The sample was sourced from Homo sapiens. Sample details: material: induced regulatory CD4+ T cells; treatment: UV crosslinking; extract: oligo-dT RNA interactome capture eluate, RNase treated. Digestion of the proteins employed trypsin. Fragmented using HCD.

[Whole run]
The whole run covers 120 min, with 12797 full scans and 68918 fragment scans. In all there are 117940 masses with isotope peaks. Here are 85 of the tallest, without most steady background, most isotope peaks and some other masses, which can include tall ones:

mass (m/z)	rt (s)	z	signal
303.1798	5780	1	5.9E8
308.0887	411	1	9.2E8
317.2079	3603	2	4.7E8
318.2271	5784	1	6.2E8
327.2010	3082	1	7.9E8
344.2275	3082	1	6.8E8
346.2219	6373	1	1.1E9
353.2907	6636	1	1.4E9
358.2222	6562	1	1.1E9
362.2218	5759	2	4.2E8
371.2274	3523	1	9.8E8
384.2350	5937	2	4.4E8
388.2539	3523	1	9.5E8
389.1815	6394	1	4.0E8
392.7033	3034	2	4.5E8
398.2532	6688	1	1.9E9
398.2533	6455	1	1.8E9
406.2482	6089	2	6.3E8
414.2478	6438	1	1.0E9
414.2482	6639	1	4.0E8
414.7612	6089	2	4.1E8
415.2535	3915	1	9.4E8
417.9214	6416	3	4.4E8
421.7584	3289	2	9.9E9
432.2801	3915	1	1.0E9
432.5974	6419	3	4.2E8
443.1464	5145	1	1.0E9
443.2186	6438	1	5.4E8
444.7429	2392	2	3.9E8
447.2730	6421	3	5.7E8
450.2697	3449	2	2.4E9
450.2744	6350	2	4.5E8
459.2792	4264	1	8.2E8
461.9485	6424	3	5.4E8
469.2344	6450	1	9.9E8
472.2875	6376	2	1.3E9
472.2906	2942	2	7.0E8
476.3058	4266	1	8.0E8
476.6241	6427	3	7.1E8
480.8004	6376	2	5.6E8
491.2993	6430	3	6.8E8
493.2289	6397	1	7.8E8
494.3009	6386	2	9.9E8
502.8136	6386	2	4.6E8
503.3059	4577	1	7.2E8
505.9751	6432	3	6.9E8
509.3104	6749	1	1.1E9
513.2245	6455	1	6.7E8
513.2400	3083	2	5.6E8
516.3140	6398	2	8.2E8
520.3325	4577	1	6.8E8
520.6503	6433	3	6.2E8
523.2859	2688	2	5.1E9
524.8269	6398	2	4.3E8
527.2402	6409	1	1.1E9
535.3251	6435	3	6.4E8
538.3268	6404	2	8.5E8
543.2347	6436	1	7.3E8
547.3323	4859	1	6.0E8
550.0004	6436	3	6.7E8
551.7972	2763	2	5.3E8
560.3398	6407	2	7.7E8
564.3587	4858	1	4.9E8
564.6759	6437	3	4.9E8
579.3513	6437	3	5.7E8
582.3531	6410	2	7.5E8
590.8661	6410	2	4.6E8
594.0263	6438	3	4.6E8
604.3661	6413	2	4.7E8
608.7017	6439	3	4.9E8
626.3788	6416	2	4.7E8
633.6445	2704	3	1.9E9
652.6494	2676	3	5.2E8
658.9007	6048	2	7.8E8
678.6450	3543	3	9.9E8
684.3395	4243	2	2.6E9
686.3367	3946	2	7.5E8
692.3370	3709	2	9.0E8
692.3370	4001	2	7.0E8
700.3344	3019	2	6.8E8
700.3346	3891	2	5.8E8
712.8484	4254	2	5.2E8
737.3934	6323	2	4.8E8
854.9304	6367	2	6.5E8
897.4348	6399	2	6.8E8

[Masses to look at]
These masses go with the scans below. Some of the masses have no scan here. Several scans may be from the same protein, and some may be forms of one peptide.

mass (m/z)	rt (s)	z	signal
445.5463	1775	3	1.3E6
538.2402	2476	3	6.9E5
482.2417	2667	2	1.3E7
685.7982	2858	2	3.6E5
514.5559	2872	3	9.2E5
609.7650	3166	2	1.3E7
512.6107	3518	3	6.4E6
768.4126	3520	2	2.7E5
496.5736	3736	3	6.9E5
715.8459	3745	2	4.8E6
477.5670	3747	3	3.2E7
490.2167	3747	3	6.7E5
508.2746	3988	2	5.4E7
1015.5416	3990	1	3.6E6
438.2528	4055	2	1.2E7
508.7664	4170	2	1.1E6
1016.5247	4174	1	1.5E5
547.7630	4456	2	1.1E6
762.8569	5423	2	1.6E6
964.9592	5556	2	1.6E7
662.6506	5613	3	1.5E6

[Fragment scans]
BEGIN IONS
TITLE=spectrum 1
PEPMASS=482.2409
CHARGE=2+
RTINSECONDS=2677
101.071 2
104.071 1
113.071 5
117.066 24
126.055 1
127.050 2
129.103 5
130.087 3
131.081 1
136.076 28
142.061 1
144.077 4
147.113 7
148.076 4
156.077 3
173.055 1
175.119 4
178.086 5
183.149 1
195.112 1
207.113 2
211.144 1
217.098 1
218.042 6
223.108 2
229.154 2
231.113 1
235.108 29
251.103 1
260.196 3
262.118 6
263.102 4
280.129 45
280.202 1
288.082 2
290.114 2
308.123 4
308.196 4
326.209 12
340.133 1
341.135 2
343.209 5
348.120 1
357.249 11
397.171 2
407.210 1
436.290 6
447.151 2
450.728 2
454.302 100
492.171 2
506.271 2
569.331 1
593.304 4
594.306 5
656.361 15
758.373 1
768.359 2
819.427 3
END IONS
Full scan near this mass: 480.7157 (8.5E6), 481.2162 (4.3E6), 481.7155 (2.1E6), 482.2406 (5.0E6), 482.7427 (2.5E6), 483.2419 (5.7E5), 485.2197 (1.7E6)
Marked peaks: a1 (117.066), y1-H2O (129.103), y1-NH3 (130.087), immonium Y (136.076), y1 (147.113), PL-CO internal (183.149), PP internal (195.112), PL internal (211.144), YS-CO internal (223.108), YS internal (251.103), y2 (260.196), a2 (280.129), b2-H2O (290.114), b2 (308.123), PPL internal (308.196), y3 (357.249), SDPP internal (397.171), y4-H2O (436.290), y4 (454.302), b4-H2O (492.171), y5 (569.331), y6 (656.361), y7 (819.427)
Candidate: [+57.0215]-SYSDPPLK
Probability: 0.90
Protein: Heterogeneous nuclear ribonucleoprotein F (HNRNPF, P52597)

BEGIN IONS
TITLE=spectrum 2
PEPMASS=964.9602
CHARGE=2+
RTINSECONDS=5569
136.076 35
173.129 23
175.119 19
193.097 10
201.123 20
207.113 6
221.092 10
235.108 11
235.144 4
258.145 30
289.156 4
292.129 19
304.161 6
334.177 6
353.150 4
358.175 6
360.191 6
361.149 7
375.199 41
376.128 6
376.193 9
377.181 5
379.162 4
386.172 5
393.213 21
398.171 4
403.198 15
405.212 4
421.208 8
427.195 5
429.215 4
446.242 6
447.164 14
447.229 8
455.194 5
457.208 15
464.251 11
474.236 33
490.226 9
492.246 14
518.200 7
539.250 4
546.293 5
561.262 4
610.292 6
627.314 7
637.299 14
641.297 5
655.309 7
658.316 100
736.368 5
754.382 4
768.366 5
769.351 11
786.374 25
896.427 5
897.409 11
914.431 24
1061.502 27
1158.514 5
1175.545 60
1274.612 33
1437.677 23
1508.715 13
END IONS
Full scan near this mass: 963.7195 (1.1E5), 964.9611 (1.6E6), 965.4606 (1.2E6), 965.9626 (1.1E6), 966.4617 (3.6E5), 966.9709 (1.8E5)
Marked peaks: immonium Y (136.076), a2 (173.129), y1 (175.119), GY-CO internal (193.097), b2 (201.123), YA-CO internal (207.113), GY internal (221.092), YA internal (235.108), b3 (258.145), GYA internal (292.129), y2 (304.161), LGY internal (334.177), y3-NH3 (358.175), y3 (375.199), YVN internal (377.181), a4 (393.213), YAY internal (398.171), b4-H2O (403.198), LGYA internal (405.212), b4 (421.208), GYAY internal (455.194), a5 (464.251), b5-H2O (474.236), y4 (490.226), b5 (492.246), y5 (561.262), a6 (627.314), b6-H2O (637.299), b6 (655.309), y6 (658.316), b7-H2O (736.368), b7 (754.382), y7-H2O (768.366), y7-NH3 (769.351), y7 (786.374), y8-H2O (896.427), y8-NH3 (897.409), y8 (914.431), y9 (1061.502), y10-NH3 (1158.514), y10 (1175.545), y11 (1274.612), y12 (1437.677), y13 (1508.715)
Candidate: SLGYAYVNFQQPADAER
Probability: 0.99
Protein: Polyadenylate-binding protein 1 (PABPC1, P11940) (or a close relative)

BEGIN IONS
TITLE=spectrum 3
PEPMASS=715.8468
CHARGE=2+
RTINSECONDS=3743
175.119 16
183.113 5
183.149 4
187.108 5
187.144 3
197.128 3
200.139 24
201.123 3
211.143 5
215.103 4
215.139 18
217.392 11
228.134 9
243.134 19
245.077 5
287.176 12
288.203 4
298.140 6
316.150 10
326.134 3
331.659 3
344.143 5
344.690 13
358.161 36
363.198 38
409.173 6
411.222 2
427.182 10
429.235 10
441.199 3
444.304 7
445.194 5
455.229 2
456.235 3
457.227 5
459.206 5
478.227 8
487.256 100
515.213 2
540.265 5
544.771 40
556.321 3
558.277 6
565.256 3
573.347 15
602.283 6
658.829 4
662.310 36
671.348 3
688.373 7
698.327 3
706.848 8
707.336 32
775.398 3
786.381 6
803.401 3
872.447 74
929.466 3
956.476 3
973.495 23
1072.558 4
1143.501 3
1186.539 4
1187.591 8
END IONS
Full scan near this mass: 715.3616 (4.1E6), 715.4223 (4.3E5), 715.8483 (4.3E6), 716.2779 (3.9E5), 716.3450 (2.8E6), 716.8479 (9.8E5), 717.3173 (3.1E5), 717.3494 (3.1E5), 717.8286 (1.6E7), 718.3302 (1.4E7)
Marked peaks: y1 (175.119), a2 (200.139), b2 (228.134), DE internal (245.077), y2 (288.203), b3-NH3 (326.134), LDD internal (344.143), y3 (444.304), y8^2 (487.256), b5 (515.213), y9^2 (544.771), y4-NH3 (556.321), y4 (573.347), y10^2 (602.283), y11^2 (658.829), y5-NH3 (671.348), y5 (688.373), precursor-H2O^2 (706.848), precursor-NH3^2 (707.336), y6-NH3 (786.381), y6 (803.401), y8-NH3 (956.476), b10 (1143.501), y10-NH3 (1186.539)
Candidate: NLDDGIDDERLR
Probability: 0.99
Protein: Polyadenylate-binding protein 1 (PABPC1, P11940) (or a close relative)
Probably mixed in: IEDVTPIPSDSTR (2+), giving b2 (243.134), b3 (358.161), y3 (363.198), b4 (457.227), y4 (478.227), b5 (558.277), y5 (565.256), y6 (662.310), y7 (775.398), y8 (872.447), y9 (973.495), y10 (1072.558), y11 (1187.591)

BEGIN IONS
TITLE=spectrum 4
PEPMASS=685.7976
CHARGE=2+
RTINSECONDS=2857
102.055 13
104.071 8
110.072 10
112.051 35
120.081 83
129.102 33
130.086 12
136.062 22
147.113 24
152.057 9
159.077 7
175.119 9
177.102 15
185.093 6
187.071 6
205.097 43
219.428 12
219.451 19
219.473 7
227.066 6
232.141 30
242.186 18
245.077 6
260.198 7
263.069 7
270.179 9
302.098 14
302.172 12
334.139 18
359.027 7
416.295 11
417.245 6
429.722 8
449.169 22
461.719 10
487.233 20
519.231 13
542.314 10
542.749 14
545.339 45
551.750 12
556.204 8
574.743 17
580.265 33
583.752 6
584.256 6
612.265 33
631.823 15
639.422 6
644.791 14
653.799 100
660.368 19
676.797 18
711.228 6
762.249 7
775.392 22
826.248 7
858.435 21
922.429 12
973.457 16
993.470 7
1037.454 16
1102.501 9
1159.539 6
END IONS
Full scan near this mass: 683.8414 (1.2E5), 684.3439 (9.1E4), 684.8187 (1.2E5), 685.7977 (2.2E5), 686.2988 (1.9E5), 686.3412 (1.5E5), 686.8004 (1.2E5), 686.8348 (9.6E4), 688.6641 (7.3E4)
Marked peaks: immonium E (102.055), immonium F (120.081), y1-H2O (129.102), y1-NH3 (130.086), y1 (147.113), GE-CO internal (159.077), a2 (177.102), GE internal (187.071), b2 (205.097), ED-H2O internal (227.066), y2-H2O (242.186), ED internal (245.077), y2 (260.198), DM[+15.9949] internal (263.069), GED internal (302.098), b3 (334.139), y3 (416.295), y7-CH4SO^2 (429.722), b4 (449.169), y7^2 (461.719), y8-CH4SO^2 (487.233), y8^2 (519.231), y4 (545.339), y9-CH4SO^2 (551.750), b9^2 (556.204), y9-H2O^2 (574.743), y10-CH4SO^2 (580.265), y9^2 (583.752), y9^2 M+1 (584.256), y10^2 (612.265), precursor-CH4SO^2 (653.799), y5 (660.368), precursor-H2O^2 (676.797), b6 (711.228), y6 (775.392), b7 (826.248), y7-CH4SO (858.435), y7 (922.429), y8-CH4SO (973.457), y8 (1037.454), y9-CH4SO (1102.501)
Candidate: FGEDM[+15.9949]DDERLK
Probability: 0.99
Protein: Polyadenylate-binding protein 1 (PABPC1, P11940) (or a close relative)

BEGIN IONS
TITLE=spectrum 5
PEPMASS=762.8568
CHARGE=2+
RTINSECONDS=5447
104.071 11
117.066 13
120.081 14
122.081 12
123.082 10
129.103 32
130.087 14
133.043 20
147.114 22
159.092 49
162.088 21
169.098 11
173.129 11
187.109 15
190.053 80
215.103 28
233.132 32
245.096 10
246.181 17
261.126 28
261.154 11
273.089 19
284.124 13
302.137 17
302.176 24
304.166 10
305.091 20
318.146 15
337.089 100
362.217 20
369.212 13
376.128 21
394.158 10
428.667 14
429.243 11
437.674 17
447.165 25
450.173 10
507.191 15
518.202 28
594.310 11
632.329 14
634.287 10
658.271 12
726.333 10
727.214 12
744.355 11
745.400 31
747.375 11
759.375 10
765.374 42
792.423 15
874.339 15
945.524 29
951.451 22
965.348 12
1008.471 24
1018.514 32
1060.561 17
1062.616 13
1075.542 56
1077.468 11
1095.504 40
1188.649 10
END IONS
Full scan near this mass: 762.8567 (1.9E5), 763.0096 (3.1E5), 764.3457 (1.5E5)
Marked peaks: immonium F (120.081), y1-H2O (129.103), y1-NH3 (130.087), y1 (147.114), b1 (190.053), y2 (246.181), b2-CH4SO (273.089), GPE internal (284.124), GFV internal (304.166), M[+15.9949]LG internal (318.146), b2 (337.089), b3 (450.173), b4 (507.191), y8 (792.423), y10 (1018.514), y11 (1075.542)
Candidate: [+42.0106]-M[+15.9949]M[+15.9949]LGPEGGEGFVVK
Probability: 0.99
Protein: Heterogeneous nuclear ribonucleoprotein F (HNRNPF, P52597)

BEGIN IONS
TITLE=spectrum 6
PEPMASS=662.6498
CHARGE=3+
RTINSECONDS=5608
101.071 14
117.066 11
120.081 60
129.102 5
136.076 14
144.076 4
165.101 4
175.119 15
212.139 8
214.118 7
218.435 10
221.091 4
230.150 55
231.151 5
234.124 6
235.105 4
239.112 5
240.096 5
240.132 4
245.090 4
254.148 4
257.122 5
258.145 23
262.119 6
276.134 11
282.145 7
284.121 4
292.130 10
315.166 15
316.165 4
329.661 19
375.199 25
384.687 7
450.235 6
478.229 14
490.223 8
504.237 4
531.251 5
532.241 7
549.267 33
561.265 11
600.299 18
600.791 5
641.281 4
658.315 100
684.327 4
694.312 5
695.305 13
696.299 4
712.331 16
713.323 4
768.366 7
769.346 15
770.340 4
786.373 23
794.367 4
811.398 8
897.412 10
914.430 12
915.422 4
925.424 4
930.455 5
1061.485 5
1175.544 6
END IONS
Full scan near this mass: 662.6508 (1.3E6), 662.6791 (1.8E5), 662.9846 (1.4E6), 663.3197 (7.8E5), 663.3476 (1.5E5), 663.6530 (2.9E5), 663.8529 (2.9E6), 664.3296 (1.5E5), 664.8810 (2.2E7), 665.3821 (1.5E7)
Against scan 2, the neutral mass is about 57.02 Da heavier. Shared peaks include scan 2's y1, y3, y4, y5, y6, y7, y8 and y10. Shifted by that mass: scan 2's b2 to 258.145, b3 to 315.166, b4 to 478.229, b5 to 549.267, b6 to 712.331.
Marked peaks: immonium Q (101.071), a1 (117.066), immonium F (120.081), immonium Y (136.076), y1 (175.119), VN internal (214.118), GY internal (221.091), a2 (230.150), NF-CO internal (234.124), b2-H2O (240.132), QQ internal (257.122), b2 (258.145), NF internal (262.119), FQ internal (276.134), PAD internal (284.121), GYA internal (292.130), b3 (315.166), y6^2 (329.661), y3 (375.199), y7-H2O^2 (384.687), a4 (450.235), b4 (478.229), y4 (490.223), y9^2 (531.251), b5 (549.267), y5 (561.265), y6 (658.315), b6 (712.331), y7-H2O (768.366), y7-NH3 (769.346), y7 (786.373), b7 (811.398), y8-NH3 (897.412), y8 (914.430), y10 (1175.544)
Candidate: [+57.0215]-SLGYAYVNFQQPADAER
Probability: 0.70
Protein: Polyadenylate-binding protein 1 (PABPC1, P11940) (or a close relative), if the peptide is right

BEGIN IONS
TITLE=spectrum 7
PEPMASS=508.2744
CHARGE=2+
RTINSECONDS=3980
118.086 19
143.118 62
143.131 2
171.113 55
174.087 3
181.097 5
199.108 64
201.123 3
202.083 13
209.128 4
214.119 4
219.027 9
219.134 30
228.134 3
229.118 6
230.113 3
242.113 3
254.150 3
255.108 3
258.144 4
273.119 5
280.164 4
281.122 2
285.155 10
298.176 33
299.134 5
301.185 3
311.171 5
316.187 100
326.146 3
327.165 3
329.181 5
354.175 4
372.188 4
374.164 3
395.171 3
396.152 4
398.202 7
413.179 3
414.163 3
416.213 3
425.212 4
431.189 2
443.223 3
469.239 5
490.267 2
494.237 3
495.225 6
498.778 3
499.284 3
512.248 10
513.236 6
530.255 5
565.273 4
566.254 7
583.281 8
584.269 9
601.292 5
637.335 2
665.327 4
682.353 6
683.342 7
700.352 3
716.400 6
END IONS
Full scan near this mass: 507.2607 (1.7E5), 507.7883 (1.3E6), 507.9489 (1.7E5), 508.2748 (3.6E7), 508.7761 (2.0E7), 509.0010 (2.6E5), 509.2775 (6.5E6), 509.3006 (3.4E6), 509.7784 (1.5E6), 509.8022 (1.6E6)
Marked peaks: y1 (118.086), a2 (143.118), b2 (171.113), NS-CO internal (174.087), PT-H2O internal (181.097), PT internal (199.108), y2-H2O (201.123), NS internal (202.083), VN internal (214.119), y2 (219.134), ATG internal (230.113), GVP internal (254.150), NSA-H2O internal (255.108), TGV internal (258.144), NSA internal (273.119), b3 (285.155), y3-H2O (298.176), y3 (316.187), ATGV internal (329.181), b4-H2O (354.175), b4 (372.188), NSAT internal (374.164), b5-H2O (425.212), b5 (443.223), b7-H2O (583.281), b7-NH3 (584.269), b7 (601.292), b8-H2O (682.353), b8-NH3 (683.342)
Candidate: AVNSATGVPTV
Probability: 0.99
Protein: Polyadenylate-binding protein 1 (PABPC1, P11940) (or a close relative)

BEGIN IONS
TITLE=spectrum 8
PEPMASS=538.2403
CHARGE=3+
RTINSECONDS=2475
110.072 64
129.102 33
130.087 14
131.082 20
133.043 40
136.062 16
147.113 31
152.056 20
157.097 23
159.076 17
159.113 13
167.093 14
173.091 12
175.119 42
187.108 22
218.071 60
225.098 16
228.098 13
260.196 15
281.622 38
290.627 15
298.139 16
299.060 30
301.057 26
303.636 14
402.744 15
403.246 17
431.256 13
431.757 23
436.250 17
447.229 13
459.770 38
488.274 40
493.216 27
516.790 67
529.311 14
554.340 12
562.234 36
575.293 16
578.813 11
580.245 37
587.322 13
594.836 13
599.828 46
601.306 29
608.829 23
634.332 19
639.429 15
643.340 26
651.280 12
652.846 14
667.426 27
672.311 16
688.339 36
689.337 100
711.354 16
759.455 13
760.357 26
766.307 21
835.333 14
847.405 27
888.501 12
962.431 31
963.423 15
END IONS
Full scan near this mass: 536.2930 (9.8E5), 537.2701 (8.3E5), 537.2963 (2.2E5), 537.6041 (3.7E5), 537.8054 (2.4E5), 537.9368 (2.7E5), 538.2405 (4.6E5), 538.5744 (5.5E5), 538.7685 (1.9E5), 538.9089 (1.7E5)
Marked peaks: immonium H (110.072), y1 (175.119), b2 (225.098), b6-H2O^2 (281.622), b6^2 (290.627), y3-H2O (403.246), b5 (493.216), b6-H2O (562.234), y5 (575.293), b6 (580.245), b7 (651.280), y6-NH3 (672.311), y6 (689.337), b8 (766.307), b9-H2O (835.333), y8 (847.405), y9 (962.431)
Candidate: HSGPNSADSAND[-18.0106]GFVR
Probability: 0.75
Protein: Heterogeneous nuclear ribonucleoprotein F (HNRNPF, P52597), if the peptide is right

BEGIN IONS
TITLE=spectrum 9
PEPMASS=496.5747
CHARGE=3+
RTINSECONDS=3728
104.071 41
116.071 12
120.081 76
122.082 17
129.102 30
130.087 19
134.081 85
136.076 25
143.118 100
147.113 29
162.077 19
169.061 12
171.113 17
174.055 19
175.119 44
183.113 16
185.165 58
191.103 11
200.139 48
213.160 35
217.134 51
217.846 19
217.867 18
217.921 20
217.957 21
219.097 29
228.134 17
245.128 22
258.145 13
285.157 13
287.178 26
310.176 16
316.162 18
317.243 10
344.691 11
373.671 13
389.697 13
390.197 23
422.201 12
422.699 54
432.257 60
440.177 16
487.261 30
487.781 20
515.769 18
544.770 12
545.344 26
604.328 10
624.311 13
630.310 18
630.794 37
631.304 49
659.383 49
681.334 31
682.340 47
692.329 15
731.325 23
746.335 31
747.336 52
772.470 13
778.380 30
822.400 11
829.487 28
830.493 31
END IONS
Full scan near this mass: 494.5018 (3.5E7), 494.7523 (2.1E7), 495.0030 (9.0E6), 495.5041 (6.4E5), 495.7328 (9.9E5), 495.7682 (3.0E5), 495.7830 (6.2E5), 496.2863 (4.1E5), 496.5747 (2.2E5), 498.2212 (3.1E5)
Marked peaks: y1 (175.119), a2 (200.139), b2 (228.134), y4^2 (287.178), y5^2 (344.691), y8^2 (487.261), y9^2 (544.770), y10^2 (630.794)
Candidate: NLD[+57.0215]DGIDDERLR
Probability: 0.25
Could also be: NLDDGID[+57.0215]DERLR (confidence 0.10)
Same sequence; the site is what is uncertain.
Protein: Polyadenylate-binding protein 1 (PABPC1, P11940) (or a close relative), if the peptide is right

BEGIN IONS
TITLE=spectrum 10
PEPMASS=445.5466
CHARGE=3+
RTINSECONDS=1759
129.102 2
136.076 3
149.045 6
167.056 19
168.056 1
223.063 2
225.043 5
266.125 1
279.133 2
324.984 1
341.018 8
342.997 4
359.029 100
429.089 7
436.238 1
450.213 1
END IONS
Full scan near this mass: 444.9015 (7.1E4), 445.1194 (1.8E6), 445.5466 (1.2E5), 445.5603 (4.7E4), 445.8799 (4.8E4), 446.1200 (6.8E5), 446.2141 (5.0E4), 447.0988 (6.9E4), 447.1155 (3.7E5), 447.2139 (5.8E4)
Marked peaks: none made
Candidate: not identified

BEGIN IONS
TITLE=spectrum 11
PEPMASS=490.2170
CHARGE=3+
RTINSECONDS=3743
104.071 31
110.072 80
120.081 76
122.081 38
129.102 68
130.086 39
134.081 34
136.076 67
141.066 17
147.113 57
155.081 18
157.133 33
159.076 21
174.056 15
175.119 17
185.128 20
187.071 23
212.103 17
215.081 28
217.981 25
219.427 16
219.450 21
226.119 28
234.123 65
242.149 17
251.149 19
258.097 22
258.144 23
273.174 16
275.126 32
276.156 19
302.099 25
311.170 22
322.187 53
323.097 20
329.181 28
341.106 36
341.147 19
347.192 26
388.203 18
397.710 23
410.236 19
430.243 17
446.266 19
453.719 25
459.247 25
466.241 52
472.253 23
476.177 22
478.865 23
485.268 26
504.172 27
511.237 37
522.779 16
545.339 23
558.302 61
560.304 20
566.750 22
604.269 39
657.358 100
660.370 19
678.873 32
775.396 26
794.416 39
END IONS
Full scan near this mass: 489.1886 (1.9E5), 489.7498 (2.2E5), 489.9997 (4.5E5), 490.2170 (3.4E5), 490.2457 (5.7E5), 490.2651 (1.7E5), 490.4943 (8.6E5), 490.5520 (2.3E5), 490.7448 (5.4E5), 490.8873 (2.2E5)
Against scan 4, this peptide measures about 98.05 Da heavier. The peaks in common include that scan's y1, y4, y5 and y6.
Marked peaks: immonium F (120.081), y1-H2O (129.102), y1-NH3 (130.086), y1 (147.113), a2 (234.123), y4^2 (273.174), GED internal (302.099), y6^2 (388.203), y7^2 (453.719), y8^2 (511.237), y4 (545.339), y9-H2O^2 (566.750), y10^2 (604.269), y5 (660.370), y6 (775.396)
Candidate: NFGEDMDDERLK
Probability: 0.99
Protein: Polyadenylate-binding protein 1 (PABPC1, P11940) (or a close relative)

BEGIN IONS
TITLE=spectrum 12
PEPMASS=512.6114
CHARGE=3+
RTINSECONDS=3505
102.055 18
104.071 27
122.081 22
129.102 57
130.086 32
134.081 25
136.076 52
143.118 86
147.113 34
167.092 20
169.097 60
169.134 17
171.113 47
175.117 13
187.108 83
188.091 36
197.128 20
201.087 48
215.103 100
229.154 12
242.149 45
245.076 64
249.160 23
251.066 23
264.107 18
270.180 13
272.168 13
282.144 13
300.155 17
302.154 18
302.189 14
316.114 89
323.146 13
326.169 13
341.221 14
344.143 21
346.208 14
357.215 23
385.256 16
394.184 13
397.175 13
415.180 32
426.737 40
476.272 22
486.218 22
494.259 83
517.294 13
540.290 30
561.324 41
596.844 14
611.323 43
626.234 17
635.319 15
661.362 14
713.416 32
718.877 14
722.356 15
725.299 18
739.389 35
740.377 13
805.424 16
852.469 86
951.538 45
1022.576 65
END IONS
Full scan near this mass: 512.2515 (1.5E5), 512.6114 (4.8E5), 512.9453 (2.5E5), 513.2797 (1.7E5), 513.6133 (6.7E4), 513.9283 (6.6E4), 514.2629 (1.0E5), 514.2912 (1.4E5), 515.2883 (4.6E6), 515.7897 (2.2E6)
Marked peaks: immonium E (102.055), y1-H2O (129.102), y1-NH3 (130.086), y1 (147.113), a2 (187.108), b2 (215.103), AVA internal (242.149), VAV internal (270.180), EAV-H2O internal (282.144), EAV internal (300.155), DEA internal (316.114), b3 (344.143), y3 (346.208), QAH[+57.0215] internal (394.184), b4-H2O (397.175), b4 (415.180), y7^2 (426.737), y8^2 (476.272), y4 (540.290), y10^2 (561.324), y11^2 (596.844), y5 (611.323), y12^2 (661.362), y13^2 (718.877), y6-NH3 (722.356), y6 (739.389), y7 (852.469), y8 (951.538), y9 (1022.576)
Candidate: VDEAVAVLQAH[+57.0215]QAK
Probability: 0.90
Protein: Polyadenylate-binding protein 1 (PABPC1, P11940) (or a close relative)

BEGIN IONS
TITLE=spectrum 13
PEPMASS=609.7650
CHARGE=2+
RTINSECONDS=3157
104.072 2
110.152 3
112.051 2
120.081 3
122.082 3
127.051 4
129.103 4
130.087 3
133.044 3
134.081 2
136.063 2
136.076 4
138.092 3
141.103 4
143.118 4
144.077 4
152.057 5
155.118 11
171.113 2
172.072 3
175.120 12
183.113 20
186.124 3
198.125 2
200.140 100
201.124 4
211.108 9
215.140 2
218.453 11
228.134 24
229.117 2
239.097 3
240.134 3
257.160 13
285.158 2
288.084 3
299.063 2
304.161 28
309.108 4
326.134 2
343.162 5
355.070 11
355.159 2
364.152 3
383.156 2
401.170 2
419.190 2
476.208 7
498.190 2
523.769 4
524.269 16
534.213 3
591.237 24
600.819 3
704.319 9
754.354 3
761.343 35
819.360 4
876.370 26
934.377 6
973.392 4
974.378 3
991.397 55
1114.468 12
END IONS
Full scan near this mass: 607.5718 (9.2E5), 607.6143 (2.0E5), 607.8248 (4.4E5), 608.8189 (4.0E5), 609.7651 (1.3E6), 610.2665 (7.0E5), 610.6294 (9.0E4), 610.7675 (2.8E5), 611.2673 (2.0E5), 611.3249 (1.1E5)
Compared with scan 3, this peptide measures about 212.16 Da lighter. Shared peaks include that scan's b2 and y1. Shifted by that mass: that scan's y5 to 476.208 (y3 here), y6 to 591.237 (y4 here).
Marked peaks: GI-CO internal (143.118), GI internal (171.113), y1 (175.120), a2 (200.140), LD-CO internal (201.124), b2-NH3 (211.108), b2 (228.134), LD internal (229.117), DD[+57.0215] internal (288.084), y2 (304.161), b3-NH3 (326.134), b3 (343.162), IDD[+57.0215] internal (401.170), y3 (476.208), y4 (591.237), y5 (704.319), y6 (761.343), y7 (876.370), y8-H2O (973.392), y8-NH3 (974.378), y8 (991.397)
Candidate: NLDDGIDD[+57.0215]ER
Probability: 0.50
Could also be: NLDDGID[+57.0215]DER (confidence 0.25)
Same sequence; the site is what is uncertain.
Protein: Polyadenylate-binding protein 1 (PABPC1, P11940) (or a close relative), if the peptide is right

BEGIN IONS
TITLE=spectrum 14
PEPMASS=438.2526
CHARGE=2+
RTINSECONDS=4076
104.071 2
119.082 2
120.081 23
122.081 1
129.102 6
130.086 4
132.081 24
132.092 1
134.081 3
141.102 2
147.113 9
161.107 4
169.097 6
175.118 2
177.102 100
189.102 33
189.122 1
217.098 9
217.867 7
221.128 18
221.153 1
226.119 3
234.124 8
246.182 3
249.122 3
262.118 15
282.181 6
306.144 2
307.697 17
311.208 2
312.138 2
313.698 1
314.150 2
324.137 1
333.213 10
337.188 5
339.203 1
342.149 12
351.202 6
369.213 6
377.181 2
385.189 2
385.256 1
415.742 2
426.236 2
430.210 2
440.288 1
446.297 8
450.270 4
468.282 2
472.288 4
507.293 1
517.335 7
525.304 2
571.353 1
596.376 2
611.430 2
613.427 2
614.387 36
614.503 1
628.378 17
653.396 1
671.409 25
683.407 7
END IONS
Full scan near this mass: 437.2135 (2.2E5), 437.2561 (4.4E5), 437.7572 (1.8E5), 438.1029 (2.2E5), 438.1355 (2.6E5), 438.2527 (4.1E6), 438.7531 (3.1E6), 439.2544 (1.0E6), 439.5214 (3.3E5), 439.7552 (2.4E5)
Marked peaks: immonium F (120.081), y1-H2O (129.102), y1-NH3 (130.086), PA-CO internal (141.102), y1 (147.113), PA internal (169.097), a1 (177.102), GPA internal (226.119), a2 (234.124), y2 (246.182), b2 (262.118), PAL internal (282.181), y6^2 (307.697), y3 (333.213), GPAL internal (339.203), PALS internal (369.213), b4 (430.210), y4 (446.297), PALSV internal (468.282), y5 (517.335), y6-H2O (596.376), y6 (614.387), y7-H2O (653.396), y7 (671.409)
Candidate: [+57.0215]-FGPALSVK
Probability: 0.85
Protein: Polyadenylate-binding protein 1 (PABPC1, P11940) (or a close relative)

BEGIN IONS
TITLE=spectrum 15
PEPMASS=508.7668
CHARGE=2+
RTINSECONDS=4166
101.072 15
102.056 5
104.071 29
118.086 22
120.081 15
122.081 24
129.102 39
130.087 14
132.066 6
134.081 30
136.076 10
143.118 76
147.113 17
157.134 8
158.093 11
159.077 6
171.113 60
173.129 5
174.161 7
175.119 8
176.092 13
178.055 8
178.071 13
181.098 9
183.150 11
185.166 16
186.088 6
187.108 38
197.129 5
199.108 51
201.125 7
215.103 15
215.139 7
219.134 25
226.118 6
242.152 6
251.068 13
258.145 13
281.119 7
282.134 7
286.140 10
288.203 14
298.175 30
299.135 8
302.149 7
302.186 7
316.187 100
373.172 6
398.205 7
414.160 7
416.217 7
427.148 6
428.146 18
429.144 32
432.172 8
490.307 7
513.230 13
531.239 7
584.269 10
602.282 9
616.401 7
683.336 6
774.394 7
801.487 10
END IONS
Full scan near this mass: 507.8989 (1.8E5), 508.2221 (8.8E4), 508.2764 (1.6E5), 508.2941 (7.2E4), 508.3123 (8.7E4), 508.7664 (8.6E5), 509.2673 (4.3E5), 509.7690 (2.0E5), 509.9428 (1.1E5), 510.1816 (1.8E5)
Compared with scan 7, the neutral mass is about 0.98 Da heavier. Shared peaks include that scan's b2, y1, y2 and y3. Shifted by that mass: that scan's b3 to 286.140, b4 to 373.172, b7 to 602.282.
Marked peaks: y1 (118.086), a2 (143.118), b2 (171.113), y2-H2O (201.125), y2 (219.134), a3 (258.145), b3 (286.140), y3-H2O (298.175), y3 (316.187), b4 (373.172), b7-H2O (584.269), b7 (602.282), b8-H2O (683.336)
Candidate: AVN[+0.9840]SATGVPTV
Probability: 0.98
Protein: Polyadenylate-binding protein 1 (PABPC1, P11940) (or a close relative)

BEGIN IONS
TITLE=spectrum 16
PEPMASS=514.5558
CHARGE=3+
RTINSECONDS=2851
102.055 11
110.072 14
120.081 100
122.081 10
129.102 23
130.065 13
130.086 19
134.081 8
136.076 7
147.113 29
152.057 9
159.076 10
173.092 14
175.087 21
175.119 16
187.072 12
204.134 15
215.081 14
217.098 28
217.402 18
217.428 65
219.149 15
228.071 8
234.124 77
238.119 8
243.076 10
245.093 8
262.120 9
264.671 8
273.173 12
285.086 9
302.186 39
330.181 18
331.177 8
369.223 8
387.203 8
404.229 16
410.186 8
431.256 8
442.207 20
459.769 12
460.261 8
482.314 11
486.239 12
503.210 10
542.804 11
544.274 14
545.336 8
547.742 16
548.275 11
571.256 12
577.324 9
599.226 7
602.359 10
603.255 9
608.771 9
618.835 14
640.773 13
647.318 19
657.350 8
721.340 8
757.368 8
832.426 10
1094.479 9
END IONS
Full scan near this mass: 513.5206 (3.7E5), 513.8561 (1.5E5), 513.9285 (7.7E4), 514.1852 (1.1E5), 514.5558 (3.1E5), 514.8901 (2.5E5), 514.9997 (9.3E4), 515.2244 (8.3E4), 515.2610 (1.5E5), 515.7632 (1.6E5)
Marked peaks: immonium E (102.055), immonium F (120.081), y1-H2O (129.102), y1-NH3 (130.086), y1 (147.113), a2 (234.124), b2-NH3 (245.093), b2 (262.120), y4^2 (273.173), y4 (545.336), y8^2 (547.742), y9-H2O^2 (603.255), y10-CH4SO^2 (608.771), y10^2 (640.773), y6 (832.426), y8 (1094.479)
Candidate: NFGEDM[+15.9949]D[+57.0215]DERLK
Probability: 0.15
Could also be: NFGEDM[+15.9949]DD[+57.0215]ERLK (confidence 0.15); NFGEDM[+15.9949]DDE[+57.0215]RLK (confidence 0.05)
Same sequence; the site is what is uncertain.
Protein: Polyadenylate-binding protein 1 (PABPC1, P11940) (or a close relative), if the peptide is right

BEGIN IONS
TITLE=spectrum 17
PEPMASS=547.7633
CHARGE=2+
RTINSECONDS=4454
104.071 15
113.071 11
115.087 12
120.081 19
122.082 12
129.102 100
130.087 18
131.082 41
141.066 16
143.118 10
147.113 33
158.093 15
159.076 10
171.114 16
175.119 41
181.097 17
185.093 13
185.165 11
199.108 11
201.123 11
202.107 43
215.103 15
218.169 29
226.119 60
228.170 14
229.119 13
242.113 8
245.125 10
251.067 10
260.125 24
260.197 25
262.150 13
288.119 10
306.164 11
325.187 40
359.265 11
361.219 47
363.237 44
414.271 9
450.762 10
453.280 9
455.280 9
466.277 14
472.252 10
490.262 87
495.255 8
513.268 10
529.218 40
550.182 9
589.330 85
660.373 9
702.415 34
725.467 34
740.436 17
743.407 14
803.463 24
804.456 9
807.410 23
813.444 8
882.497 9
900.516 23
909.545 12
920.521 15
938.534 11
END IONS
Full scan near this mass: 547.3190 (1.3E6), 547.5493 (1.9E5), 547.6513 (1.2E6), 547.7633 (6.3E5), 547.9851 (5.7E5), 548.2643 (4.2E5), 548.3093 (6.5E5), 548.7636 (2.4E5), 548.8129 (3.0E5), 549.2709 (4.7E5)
Marked peaks: y1-H2O (129.102), y1-NH3 (130.087), a1 (131.082), y1 (147.113), b1 (159.076), a2 (260.125), y2 (260.197), b2 (288.119), y3 (359.265), b4 (550.182), y5 (660.373), y6-CH4SO (743.407), y6 (807.410)
Candidate: [+57.0215]-TEM[+15.9949]DWVLK
Probability: 0.70
Protein: Heterogeneous nuclear ribonucleoprotein F (HNRNPF, P52597), if the peptide is right

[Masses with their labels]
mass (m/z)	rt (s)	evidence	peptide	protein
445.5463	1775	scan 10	unknown	-
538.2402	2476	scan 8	HSGPNSADSAND[-18.0106]GFVR (uncertain)	HNRNPF, if the peptide is right
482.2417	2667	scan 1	[+57.0215]-SYSDPPLK	HNRNPF
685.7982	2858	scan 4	FGEDM[+15.9949]DDERLK	PABPC1 (or a close relative)
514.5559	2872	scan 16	NFGEDM[+15.9949]D[+57.0215]DERLK (only a guess)	PABPC1 (or a close relative), if the peptide is right
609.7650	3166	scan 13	NLDDGIDD[+57.0215]ER (uncertain)	PABPC1 (or a close relative), if the peptide is right
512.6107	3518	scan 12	VDEAVAVLQAH[+57.0215]QAK	PABPC1 (or a close relative)
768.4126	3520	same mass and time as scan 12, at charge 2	VDEAVAVLQAH[+57.0215]QAK	PABPC1 (or a close relative)
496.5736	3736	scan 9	NLD[+57.0215]DGIDDERLR (only a guess)	PABPC1 (or a close relative), if the peptide is right
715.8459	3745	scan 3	NLDDGIDDERLR	PABPC1 (or a close relative)
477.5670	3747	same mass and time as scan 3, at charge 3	NLDDGIDDERLR	PABPC1 (or a close relative)
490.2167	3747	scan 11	NFGEDMDDERLK	PABPC1 (or a close relative)
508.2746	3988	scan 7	AVNSATGVPTV	PABPC1 (or a close relative)
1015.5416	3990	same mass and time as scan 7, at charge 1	AVNSATGVPTV	PABPC1 (or a close relative)
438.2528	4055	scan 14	[+57.0215]-FGPALSVK	PABPC1 (or a close relative)
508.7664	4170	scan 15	AVN[+0.9840]SATGVPTV	PABPC1 (or a close relative)
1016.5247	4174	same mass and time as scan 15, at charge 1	AVN[+0.9840]SATGVPTV	PABPC1 (or a close relative)
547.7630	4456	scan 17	[+57.0215]-TEM[+15.9949]DWVLK (uncertain)	HNRNPF, if the peptide is right
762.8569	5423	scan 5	[+42.0106]-M[+15.9949]M[+15.9949]LGPEGGEGFVVK	HNRNPF
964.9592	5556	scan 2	SLGYAYVNFQQPADAER	PABPC1 (or a close relative)
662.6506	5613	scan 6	[+57.0215]-SLGYAYVNFQQPADAER (uncertain)	PABPC1 (or a close relative), if the peptide is right

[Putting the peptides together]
- Scans 1 and 5: 2 peptides of Heterogeneous nuclear ribonucleoprotein F (HNRNPF, P52597). These scans cover residues 1-14 and 193-200 of its 415 residues. Scans 8 and 17 may belong here too.
- Scans 2, 3, 4, 7, 11, 12, 14 and 15: 7 peptides of Polyadenylate-binding protein 1 (PABPC1, P11940). These scans cover residues 51-67, 197-208, 214-221, 300-311, 607-620 and 626-636 of its 636 residues. Each could also come from a close relative. Scans 6, 9, 13 and 16 may belong here too.